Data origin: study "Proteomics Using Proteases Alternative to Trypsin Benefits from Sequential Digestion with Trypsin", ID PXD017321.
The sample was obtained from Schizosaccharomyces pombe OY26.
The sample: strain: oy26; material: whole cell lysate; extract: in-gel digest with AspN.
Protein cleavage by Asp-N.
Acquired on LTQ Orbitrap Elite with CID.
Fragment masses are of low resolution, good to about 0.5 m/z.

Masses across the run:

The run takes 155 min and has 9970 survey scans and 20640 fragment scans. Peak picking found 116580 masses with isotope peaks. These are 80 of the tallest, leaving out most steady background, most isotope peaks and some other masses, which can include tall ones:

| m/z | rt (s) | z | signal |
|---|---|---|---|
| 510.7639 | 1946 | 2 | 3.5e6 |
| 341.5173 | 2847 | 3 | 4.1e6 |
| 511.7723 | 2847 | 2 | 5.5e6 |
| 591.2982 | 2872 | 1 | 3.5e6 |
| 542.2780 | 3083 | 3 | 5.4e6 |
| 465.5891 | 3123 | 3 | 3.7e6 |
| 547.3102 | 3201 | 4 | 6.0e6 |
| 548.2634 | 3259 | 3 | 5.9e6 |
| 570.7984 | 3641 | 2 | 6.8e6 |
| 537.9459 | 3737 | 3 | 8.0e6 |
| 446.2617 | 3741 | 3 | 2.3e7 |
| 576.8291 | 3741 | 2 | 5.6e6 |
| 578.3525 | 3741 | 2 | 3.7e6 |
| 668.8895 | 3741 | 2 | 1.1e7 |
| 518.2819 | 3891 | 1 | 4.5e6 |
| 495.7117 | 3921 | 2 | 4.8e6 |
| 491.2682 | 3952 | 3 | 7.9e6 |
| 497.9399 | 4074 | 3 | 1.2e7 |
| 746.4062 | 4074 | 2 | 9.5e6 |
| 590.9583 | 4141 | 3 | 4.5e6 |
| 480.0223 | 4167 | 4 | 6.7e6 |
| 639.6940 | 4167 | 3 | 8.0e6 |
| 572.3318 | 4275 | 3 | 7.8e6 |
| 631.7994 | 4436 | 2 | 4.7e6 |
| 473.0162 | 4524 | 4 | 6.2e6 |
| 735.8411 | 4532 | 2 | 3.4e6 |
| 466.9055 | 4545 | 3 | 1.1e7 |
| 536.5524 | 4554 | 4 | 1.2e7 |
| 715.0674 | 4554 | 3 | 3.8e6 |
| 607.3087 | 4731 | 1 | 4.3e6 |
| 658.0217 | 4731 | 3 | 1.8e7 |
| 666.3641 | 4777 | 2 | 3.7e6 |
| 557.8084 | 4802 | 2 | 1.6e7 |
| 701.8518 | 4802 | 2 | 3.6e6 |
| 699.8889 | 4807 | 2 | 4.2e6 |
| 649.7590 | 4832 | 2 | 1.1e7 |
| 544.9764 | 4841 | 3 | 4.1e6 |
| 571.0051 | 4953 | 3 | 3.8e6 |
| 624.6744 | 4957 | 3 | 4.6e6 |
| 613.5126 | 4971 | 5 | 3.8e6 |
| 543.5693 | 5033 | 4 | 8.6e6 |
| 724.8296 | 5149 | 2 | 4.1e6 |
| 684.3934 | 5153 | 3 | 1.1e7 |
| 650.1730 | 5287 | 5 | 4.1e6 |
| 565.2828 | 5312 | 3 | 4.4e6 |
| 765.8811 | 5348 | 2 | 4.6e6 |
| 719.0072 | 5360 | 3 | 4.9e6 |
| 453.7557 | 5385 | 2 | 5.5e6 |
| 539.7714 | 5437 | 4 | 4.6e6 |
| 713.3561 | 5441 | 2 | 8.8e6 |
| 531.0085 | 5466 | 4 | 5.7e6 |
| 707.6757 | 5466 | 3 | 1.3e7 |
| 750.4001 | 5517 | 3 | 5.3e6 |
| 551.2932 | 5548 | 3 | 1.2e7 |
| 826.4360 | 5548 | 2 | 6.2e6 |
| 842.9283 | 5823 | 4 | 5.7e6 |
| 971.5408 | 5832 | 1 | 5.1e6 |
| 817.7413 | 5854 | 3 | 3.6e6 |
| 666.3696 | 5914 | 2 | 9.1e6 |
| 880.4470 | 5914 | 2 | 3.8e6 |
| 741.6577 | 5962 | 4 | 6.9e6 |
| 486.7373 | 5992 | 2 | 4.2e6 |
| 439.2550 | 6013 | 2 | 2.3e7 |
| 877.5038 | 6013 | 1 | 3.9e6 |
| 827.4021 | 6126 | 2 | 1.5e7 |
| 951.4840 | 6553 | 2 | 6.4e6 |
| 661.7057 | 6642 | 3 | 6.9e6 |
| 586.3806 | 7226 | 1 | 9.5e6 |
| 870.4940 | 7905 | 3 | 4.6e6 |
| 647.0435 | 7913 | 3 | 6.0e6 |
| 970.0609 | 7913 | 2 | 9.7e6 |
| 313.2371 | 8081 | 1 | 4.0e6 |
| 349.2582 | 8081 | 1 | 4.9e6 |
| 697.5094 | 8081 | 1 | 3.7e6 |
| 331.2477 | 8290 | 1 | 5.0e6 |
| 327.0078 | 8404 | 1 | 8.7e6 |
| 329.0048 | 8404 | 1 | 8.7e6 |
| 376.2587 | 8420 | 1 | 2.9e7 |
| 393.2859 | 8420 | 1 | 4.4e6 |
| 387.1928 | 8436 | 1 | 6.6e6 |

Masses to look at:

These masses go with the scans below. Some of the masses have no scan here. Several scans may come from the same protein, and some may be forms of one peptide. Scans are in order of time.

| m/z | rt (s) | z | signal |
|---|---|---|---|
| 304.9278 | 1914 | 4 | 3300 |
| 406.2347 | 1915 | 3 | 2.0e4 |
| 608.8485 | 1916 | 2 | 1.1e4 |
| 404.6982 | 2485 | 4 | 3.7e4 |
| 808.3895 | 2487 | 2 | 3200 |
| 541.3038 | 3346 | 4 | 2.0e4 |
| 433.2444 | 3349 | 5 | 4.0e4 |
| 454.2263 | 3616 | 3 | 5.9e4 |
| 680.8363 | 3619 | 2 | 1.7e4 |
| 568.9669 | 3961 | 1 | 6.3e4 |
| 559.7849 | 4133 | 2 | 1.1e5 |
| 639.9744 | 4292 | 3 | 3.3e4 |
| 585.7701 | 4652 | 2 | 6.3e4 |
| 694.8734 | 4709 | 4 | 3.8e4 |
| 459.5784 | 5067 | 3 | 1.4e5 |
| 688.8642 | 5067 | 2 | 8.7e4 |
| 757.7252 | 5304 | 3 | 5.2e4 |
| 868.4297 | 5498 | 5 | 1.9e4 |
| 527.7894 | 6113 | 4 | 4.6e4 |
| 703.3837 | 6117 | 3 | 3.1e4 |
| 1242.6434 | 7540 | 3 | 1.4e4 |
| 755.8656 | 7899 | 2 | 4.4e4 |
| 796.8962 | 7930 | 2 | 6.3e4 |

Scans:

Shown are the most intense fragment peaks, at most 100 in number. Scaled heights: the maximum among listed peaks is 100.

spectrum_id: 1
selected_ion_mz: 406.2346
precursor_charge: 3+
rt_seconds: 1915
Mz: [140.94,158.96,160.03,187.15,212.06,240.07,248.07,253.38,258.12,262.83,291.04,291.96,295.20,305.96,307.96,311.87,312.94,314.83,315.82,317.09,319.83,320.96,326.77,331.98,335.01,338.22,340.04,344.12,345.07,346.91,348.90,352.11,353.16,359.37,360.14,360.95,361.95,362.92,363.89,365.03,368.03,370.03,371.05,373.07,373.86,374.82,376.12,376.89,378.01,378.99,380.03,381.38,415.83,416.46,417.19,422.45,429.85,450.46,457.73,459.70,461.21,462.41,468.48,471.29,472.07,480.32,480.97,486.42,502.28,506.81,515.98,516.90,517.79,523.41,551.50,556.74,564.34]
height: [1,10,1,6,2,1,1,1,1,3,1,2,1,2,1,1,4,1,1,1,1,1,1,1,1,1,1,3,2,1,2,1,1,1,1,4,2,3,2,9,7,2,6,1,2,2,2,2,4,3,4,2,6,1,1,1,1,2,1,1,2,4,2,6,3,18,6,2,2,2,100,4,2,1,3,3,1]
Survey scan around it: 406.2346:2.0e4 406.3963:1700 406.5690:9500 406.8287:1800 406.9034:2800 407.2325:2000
Explained peaks:
y7++	365.03
y8++	415.83
y9++	480.32
y10++	515.98
y11++	551.50
b2	187.15
a2 or y3++	158.96
Call: DAAETVKGKKVA
Probability correct: 0.99

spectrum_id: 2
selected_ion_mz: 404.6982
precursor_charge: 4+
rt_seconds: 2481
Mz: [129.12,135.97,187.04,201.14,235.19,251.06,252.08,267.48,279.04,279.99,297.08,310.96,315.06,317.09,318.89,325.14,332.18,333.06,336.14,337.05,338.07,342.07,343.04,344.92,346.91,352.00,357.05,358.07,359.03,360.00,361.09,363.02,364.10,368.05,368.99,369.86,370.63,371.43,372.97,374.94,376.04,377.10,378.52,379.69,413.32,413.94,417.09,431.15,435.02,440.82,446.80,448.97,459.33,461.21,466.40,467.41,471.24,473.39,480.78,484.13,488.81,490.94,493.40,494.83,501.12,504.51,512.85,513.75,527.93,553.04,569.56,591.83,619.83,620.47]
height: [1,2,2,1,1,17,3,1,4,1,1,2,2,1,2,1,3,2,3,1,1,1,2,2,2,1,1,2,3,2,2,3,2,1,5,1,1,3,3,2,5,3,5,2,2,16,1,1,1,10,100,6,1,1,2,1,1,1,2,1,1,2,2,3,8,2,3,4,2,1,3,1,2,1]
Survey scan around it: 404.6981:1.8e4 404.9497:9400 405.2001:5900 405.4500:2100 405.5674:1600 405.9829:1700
Explained peaks:
y7++	448.97
y8++	512.85
y9++	569.56
y10++	619.83
y10+++	413.94
y11+++	446.80
b2	279.04
a2	251.06
Call: DYVTIKPKHC[+57.0215]MSH
Probability correct: 0.99

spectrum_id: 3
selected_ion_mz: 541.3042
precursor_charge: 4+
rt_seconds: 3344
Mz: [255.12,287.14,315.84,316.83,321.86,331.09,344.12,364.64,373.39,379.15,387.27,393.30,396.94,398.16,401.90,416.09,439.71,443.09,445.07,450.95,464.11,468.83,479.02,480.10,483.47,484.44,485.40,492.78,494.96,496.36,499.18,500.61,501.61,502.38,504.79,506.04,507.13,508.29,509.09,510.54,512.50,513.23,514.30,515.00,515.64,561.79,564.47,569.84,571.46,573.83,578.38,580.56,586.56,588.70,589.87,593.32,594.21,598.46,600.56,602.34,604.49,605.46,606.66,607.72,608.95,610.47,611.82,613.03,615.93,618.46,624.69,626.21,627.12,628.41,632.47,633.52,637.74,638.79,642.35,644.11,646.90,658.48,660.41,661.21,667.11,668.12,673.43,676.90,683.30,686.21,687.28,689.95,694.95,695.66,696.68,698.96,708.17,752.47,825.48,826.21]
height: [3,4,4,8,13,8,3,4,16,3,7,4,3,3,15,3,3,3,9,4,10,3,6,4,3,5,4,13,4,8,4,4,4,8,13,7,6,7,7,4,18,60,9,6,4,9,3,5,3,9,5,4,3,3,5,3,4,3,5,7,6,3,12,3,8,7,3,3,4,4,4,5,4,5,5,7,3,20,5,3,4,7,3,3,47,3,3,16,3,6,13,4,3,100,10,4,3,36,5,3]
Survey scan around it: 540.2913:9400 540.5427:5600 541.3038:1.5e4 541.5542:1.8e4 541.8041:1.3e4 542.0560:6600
Explained peaks:
y5++	316.83
y8++	492.78
y9++	561.79
y11++	667.11
y11+++	445.07
y12++	695.66
b4	513.23
b5	660.41
b5++	331.09
b11++	638.79
b4-NH3	496.36
b9-H2O++	512.50
y12+++ or b8++	464.11
b4 iso1	514.30
Call: DRLKFLGPNHPRVNRETL
Probability correct: 0.99

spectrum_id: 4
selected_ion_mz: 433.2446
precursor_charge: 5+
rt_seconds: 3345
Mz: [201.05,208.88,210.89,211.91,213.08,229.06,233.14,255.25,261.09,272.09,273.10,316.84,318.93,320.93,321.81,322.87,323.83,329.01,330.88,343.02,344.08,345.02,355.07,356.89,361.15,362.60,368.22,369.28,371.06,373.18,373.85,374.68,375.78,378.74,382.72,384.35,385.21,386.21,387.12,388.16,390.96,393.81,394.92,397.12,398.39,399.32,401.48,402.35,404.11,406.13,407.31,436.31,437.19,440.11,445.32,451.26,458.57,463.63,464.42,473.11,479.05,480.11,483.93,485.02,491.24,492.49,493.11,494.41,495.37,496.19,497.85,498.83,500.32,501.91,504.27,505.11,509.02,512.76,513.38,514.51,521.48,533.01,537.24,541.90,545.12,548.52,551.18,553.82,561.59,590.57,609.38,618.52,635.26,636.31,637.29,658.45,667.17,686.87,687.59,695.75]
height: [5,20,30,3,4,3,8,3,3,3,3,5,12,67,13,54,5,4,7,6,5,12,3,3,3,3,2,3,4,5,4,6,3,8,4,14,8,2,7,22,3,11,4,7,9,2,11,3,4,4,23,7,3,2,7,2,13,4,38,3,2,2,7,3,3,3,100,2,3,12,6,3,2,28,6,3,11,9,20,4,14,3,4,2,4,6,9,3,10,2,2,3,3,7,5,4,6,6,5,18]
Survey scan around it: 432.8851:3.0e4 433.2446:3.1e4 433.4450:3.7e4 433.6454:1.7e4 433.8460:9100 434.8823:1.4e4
The same neutral mass as scan 3, at another charge and at about the same time. Shared peaks include that scan's b4, y8++, y9++ and y12++.
Explained peaks:
y2	233.14
y8++	493.11
y9++	561.59
y12++	695.75
y13+++	501.91
b2	272.09
b4	513.38
b8++	464.42
b9++	521.48
b10+++	393.81
b4 iso1	514.51
Call: DRLKFLGPNHPRVNRETL
Probability correct: 0.99

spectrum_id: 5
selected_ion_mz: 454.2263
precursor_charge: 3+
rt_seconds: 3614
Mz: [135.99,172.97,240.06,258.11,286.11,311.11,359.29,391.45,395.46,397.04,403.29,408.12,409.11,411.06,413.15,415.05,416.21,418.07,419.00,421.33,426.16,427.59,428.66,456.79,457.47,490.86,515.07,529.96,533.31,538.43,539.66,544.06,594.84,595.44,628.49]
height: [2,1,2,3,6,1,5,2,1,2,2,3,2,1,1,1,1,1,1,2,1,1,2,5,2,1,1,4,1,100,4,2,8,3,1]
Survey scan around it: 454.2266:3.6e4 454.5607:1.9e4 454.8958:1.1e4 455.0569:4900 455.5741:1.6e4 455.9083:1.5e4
Explained peaks:
y6++	408.12
y7++	456.79
y8++	538.43
y8+++	359.29
y9++	594.84
b3	286.11
a3	258.11
Call: DGIYPGRYTYR
Probability correct: 0.90

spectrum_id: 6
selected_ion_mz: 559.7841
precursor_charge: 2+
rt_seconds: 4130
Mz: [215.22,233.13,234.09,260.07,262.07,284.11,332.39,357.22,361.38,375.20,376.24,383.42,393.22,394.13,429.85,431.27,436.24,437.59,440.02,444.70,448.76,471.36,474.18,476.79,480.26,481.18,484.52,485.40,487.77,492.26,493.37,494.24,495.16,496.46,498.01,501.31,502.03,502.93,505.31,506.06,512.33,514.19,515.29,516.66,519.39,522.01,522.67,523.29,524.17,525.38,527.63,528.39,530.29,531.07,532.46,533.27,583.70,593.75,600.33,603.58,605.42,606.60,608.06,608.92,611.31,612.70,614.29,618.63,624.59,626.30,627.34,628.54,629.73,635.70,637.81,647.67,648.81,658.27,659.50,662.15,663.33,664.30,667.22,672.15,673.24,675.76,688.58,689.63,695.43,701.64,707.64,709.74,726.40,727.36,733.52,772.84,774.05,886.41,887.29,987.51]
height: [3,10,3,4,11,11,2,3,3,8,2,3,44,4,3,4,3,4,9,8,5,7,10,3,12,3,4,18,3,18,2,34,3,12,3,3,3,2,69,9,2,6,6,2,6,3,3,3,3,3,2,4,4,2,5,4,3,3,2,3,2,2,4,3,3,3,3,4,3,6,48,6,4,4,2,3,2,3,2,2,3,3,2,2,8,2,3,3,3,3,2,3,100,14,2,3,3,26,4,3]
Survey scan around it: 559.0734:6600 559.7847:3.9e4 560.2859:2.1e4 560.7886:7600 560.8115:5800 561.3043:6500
Explained peaks:
y2	233.13
y3	393.22
y4	492.26
y5	605.42
b4	514.19
b5	627.34
b6	726.40
b7	886.41
b8	987.51
b8++	494.24
y3-H2O	375.20
y4-H2O	474.18
b8-H2O++	485.40
y3-H2O iso1	376.24
y3 iso1	394.13
y4 iso1	493.37
b5 iso1	628.54
b6 iso1	727.36
b7 iso1	887.29
Call: DNRQIVC[+57.0215]TL
Probability correct: 0.99

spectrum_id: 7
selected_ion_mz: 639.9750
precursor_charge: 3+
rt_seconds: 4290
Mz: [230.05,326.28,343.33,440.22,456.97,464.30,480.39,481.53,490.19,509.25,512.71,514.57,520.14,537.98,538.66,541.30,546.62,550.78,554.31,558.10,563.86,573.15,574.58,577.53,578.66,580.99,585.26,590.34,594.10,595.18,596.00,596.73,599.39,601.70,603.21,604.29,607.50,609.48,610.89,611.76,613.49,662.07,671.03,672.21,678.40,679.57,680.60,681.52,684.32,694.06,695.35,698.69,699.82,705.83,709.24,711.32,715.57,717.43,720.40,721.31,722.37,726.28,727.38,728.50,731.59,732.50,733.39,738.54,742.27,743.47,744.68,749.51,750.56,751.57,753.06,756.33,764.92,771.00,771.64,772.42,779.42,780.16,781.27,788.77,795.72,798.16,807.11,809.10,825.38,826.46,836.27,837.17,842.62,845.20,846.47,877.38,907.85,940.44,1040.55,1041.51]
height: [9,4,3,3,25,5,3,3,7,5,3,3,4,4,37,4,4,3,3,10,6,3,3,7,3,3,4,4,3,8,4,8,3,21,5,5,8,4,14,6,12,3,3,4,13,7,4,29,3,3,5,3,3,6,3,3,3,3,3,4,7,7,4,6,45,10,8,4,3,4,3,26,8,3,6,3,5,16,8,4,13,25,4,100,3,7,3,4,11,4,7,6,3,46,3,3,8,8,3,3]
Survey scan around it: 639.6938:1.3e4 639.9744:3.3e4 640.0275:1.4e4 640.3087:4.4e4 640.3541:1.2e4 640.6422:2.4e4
Explained peaks:
y8++	538.66
y9++	595.18
y12++	731.59
y13++	788.77
y14++	845.20
y15+++	601.70
b2	230.05
b4	456.97
b5	558.10
y13-H2O++	779.42
Call: DNLNTDGIYPGRYTYR
Probability correct: 0.90

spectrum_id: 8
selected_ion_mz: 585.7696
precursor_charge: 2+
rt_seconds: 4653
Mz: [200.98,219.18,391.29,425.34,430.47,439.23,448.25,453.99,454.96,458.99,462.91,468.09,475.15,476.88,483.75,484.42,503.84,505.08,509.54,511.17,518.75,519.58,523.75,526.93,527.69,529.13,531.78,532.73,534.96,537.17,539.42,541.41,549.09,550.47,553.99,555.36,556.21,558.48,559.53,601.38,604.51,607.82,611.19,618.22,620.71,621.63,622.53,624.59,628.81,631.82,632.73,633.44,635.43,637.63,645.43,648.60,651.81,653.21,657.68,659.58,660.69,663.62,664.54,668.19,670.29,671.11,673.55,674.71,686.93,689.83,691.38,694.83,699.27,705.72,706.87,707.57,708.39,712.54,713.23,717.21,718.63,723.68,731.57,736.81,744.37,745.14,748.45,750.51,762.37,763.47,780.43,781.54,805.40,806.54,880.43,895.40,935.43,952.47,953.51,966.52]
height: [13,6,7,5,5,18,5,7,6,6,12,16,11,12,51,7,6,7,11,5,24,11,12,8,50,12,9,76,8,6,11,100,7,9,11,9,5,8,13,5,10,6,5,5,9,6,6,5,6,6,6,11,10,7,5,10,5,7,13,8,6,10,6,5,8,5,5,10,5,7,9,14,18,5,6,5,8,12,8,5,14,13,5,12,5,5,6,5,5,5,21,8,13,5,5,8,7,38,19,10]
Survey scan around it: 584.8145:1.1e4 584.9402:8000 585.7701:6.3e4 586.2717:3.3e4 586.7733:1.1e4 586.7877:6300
Explained peaks:
y2	219.18
y7	780.43
y8	966.52
y8++	483.75
b3	391.29
b4	448.25
b7	805.40
b8	952.47
b9++	541.41
y7-H2O	762.37
b8-NH3	935.43
y7 iso1	781.54
b7 iso1	806.54
b8 iso1	953.51
Call: GFWGRNSFEA
Probability correct: 0.99

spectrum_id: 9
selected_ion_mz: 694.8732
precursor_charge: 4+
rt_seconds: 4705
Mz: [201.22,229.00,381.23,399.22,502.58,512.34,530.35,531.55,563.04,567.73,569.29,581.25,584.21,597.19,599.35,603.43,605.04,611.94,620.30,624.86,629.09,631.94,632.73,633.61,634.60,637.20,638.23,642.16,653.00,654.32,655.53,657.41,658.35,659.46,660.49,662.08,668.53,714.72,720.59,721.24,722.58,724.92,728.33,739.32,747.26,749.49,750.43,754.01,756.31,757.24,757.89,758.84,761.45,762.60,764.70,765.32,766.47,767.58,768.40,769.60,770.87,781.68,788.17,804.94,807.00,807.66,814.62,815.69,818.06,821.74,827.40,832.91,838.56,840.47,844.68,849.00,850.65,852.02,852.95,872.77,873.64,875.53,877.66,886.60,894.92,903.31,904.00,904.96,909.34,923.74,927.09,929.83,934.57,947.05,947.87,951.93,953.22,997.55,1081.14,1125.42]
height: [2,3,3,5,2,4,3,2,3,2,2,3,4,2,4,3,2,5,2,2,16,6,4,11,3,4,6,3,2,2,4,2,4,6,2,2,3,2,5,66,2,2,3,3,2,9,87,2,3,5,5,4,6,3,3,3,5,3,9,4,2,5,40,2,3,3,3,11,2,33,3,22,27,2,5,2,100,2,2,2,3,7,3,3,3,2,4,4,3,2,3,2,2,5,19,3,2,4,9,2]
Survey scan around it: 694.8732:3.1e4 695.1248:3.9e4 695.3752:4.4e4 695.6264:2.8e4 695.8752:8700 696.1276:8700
Explained peaks:
b5	530.35
b16-H2O++ or b8-NH3	768.40
Call: DLSTLSPAVSGPNSVKVYNSAATLEKK
Probability correct: 0.90

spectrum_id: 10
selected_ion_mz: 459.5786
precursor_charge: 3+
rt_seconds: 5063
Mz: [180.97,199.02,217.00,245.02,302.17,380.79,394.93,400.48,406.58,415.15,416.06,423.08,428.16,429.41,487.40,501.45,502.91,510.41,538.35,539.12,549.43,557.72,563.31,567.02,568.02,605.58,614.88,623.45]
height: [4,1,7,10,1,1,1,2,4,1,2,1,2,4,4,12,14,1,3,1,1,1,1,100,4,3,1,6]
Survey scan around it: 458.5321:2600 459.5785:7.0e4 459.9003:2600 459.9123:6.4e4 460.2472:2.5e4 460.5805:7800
Explained peaks:
y7++	429.41
y8++	502.91
y9++	538.35
b9-H2O++	501.45
a2	217.00
b2 or y2	245.02
y10++ or b10++	567.02
Call: DEGAFYAKHLIL
Probability correct: 0.99

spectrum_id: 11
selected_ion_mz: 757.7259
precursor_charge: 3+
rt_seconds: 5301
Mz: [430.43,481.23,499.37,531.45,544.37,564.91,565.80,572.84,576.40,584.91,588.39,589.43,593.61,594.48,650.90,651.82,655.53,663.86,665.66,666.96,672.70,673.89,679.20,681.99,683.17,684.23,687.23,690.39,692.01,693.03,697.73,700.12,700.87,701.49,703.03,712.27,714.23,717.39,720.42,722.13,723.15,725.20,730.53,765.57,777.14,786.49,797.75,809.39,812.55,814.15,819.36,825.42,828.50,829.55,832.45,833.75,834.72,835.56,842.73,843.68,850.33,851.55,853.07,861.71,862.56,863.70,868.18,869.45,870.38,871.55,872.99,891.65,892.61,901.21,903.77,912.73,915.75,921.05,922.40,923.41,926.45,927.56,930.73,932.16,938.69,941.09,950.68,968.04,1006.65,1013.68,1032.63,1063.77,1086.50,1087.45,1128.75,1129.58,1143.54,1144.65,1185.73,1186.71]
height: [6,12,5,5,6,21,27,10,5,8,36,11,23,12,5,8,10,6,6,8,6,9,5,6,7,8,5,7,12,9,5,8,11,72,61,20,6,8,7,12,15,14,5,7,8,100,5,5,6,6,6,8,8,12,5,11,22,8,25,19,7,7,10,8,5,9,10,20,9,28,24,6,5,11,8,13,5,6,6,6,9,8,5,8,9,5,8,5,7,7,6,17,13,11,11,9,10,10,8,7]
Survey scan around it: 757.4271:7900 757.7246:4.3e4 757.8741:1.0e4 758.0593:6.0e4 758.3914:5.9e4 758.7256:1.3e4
Explained peaks:
y4	430.43
y5	531.45
y6	588.39
y7	701.49
y9	871.55
y11	1128.75
y11++	564.91
y12	1185.73
y12++	593.61
b9	869.45
b10	926.45
b11	1086.50
b12	1143.54
b14++	700.87
b14-H2O++	692.01
y17++ or b17++	842.73
y6 iso1	589.43
b9 iso1	870.38
b11 iso1	1087.45
y11 iso1	1129.58
y12 iso1	1186.71
Call: DSGARTLPAGC[+57.0215]GPC[+57.0215]IGLGTGLLK
Probability correct: 0.99

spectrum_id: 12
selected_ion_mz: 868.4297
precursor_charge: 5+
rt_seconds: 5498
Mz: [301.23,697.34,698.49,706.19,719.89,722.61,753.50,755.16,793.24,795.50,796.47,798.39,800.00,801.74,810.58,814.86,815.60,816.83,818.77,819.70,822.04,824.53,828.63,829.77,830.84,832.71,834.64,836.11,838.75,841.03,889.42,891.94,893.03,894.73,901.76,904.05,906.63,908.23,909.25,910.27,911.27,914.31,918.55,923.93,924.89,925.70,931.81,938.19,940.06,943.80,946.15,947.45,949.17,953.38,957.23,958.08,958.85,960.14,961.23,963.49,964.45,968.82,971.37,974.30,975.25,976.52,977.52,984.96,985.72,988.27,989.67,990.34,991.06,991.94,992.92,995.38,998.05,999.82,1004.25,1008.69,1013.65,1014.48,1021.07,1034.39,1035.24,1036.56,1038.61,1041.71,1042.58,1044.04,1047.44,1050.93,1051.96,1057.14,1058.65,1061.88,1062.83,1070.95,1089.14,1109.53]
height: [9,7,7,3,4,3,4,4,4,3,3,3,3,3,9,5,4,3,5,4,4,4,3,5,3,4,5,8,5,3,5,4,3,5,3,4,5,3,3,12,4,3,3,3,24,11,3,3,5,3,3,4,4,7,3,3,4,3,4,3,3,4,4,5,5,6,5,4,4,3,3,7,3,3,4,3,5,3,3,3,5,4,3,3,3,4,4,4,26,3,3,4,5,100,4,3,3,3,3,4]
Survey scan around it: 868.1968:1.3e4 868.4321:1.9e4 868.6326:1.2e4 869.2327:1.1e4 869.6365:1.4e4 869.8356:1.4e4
Explained peaks: no assignments
Call: unidentified

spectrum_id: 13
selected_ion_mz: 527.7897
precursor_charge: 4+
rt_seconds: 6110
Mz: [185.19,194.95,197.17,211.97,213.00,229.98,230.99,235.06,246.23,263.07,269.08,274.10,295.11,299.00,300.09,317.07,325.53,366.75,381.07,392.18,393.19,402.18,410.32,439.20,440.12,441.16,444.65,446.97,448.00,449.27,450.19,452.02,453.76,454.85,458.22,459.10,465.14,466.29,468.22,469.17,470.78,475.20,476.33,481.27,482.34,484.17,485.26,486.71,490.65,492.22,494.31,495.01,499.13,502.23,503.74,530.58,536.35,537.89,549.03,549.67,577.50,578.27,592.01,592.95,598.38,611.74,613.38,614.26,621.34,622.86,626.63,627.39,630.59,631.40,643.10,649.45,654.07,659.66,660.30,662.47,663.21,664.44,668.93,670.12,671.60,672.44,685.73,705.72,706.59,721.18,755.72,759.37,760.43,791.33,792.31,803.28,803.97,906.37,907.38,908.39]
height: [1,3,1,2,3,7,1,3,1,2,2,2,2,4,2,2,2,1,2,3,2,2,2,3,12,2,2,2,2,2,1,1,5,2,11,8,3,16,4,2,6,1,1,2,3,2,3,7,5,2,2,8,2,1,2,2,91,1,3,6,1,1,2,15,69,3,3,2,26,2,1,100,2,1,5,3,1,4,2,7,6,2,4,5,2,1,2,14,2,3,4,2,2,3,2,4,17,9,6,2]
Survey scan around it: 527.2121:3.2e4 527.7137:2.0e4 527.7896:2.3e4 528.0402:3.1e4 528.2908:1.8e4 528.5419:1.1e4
Explained peaks:
y6	649.45
y11++	613.38
y12++	670.12
y13++	705.72
y15++	803.97
y15+++	536.35
y16+++	598.38
y17+++	627.39
b2	229.98
Call: DNSWPVALKFMGIGAKKVF
Probability correct: 0.99

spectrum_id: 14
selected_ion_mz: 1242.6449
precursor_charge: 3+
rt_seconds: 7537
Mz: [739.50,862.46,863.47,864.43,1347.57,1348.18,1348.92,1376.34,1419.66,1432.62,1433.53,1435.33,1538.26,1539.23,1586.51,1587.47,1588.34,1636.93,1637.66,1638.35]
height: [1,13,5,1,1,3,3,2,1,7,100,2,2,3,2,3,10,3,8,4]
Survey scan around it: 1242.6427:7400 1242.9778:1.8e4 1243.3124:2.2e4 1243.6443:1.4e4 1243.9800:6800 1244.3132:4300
Explained peaks:
y9	862.46
b28++	1432.62
y9 iso1	863.47
Call: DDILVSGFNFGTGSSREQAATAILSRGIPLVVGGSFS
Probability correct: 0.60

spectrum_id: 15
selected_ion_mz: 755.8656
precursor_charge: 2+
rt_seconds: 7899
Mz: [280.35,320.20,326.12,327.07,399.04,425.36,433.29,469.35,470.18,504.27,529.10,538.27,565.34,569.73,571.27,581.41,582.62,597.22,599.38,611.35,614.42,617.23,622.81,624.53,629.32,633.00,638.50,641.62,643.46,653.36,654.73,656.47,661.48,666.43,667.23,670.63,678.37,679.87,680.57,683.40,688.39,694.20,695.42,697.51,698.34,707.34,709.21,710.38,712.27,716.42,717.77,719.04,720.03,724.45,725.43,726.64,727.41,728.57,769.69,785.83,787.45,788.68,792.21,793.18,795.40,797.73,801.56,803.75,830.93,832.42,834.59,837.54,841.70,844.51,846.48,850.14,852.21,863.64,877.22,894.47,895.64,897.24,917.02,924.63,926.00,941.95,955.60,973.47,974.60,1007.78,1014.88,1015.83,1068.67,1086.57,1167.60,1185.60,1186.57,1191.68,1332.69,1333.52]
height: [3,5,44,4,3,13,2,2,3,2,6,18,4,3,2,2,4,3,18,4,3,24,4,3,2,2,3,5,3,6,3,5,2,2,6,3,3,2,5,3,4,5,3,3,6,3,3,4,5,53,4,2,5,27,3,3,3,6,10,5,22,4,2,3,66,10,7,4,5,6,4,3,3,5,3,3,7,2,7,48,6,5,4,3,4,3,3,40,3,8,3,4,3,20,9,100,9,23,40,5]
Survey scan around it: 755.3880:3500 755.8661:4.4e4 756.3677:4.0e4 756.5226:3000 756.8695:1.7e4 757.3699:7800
Explained peaks:
y2	326.12
y3	425.36
y4	538.27
y6	724.45
y7	795.40
y8	894.47
y11	1191.68
b3	320.20
b5	504.27
b6	617.23
b7	716.42
b8	787.45
b9	844.51
b10	973.47
b11	1086.57
b12	1185.60
b13	1332.69
b6-H2O	599.38
b7-H2O	698.34
b12-H2O	1167.60
a7	688.39
y6 iso1	725.43
y8 iso1	895.64
b10 iso1	974.60
b12 iso1	1186.57
b13 iso1	1333.52
Call: DGFPSIVAGEIVFC[+57.0215]
Probability correct: 0.99

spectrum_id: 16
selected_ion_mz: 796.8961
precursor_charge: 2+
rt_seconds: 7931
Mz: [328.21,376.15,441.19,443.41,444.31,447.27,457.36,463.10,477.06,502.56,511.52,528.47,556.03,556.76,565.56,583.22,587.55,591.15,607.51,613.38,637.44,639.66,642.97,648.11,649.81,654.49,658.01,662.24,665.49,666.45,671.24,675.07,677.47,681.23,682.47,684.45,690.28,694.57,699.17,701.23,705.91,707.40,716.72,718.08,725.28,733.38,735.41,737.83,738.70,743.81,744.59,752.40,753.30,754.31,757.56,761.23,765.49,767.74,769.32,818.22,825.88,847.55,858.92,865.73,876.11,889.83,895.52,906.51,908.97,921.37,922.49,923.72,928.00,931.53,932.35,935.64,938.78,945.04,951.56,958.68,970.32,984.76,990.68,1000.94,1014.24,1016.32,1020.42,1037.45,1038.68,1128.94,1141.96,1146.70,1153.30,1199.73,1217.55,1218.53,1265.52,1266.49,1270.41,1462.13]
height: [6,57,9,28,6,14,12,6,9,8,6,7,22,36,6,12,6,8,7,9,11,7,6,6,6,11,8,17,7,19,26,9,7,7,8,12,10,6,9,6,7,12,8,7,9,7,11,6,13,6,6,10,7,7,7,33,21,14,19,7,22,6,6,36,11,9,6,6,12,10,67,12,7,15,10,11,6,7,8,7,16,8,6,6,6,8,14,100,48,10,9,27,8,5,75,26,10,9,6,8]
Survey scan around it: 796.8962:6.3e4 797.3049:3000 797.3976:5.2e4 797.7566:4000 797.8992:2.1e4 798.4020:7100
Explained peaks:
y3	376.15
y4	447.27
y7	662.24
y9	922.49
y10	1037.45
y12	1265.52
b3	328.21
b4	443.41
b6	671.24
b8	931.53
b11	1146.70
b12	1217.55
b9-H2O	970.32
b4 iso1	444.31
b8 iso1	932.35
b12 iso1	1218.53
y12 iso1	1266.49
Call: DVIDLDPYGSAAPFL
Probability correct: 0.99

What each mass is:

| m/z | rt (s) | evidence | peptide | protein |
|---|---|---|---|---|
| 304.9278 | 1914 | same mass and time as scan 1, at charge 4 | DAAETVKGKKVA | lys2 |
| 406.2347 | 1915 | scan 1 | DAAETVKGKKVA | lys2 |
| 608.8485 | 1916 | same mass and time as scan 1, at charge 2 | DAAETVKGKKVA | lys2 |
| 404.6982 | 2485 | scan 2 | DYVTIKPKHC[+57.0215]MSH | lys2 |
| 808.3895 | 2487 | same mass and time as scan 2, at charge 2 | DYVTIKPKHC[+57.0215]MSH | lys2 |
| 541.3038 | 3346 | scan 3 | DRLKFLGPNHPRVNRETL | lys2 |
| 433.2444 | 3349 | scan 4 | DRLKFLGPNHPRVNRETL | lys2 |
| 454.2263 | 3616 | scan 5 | DGIYPGRYTYR | lys2 |
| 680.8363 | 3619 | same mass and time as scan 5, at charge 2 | DGIYPGRYTYR | lys2 |
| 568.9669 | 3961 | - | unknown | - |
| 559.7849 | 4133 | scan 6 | DNRQIVC[+57.0215]TL | lys2 |
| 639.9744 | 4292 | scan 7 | DNLNTDGIYPGRYTYR | lys2 |
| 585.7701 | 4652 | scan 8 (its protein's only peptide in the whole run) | GFWGRNSFEA | SPCC1450.15 (rests on one peptide) |
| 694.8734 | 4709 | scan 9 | DLSTLSPAVSGPNSVKVYNSAATLEKK | lys2 |
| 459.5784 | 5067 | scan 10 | DEGAFYAKHLIL | lys2 |
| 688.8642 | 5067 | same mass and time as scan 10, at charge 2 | DEGAFYAKHLIL | lys2 |
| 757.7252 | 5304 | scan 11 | DSGARTLPAGC[+57.0215]GPC[+57.0215]IGLGTGLLK | lys2 |
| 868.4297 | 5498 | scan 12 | unknown | - |
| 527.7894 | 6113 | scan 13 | DNSWPVALKFMGIGAKKVF | lys2 |
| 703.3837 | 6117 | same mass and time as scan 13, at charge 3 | DNSWPVALKFMGIGAKKVF | lys2 |
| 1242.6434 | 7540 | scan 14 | DDILVSGFNFGTGSSREQAATAILSRGIPLVVGGSFS (uncertain) | lys2, if the peptide is right |
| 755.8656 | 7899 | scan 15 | DGFPSIVAGEIVFC[+57.0215] | lys2 |
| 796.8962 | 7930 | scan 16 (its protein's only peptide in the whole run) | DVIDLDPYGSAAPFL | trm1 (rests on one peptide) |

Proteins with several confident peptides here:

- Scans 1, 2, 3, 4, 5, 6, 7, 9, 10, 11, 13 and 15: 11 peptides of Homoaconitase, mitochondrial (lys2, Q9UT74). These scans cover residues 85-125, 299-316, 327-365, 387-398, 427-449, 533-546 and 549-564 of its 721 residues. Scan 14 may belong here too.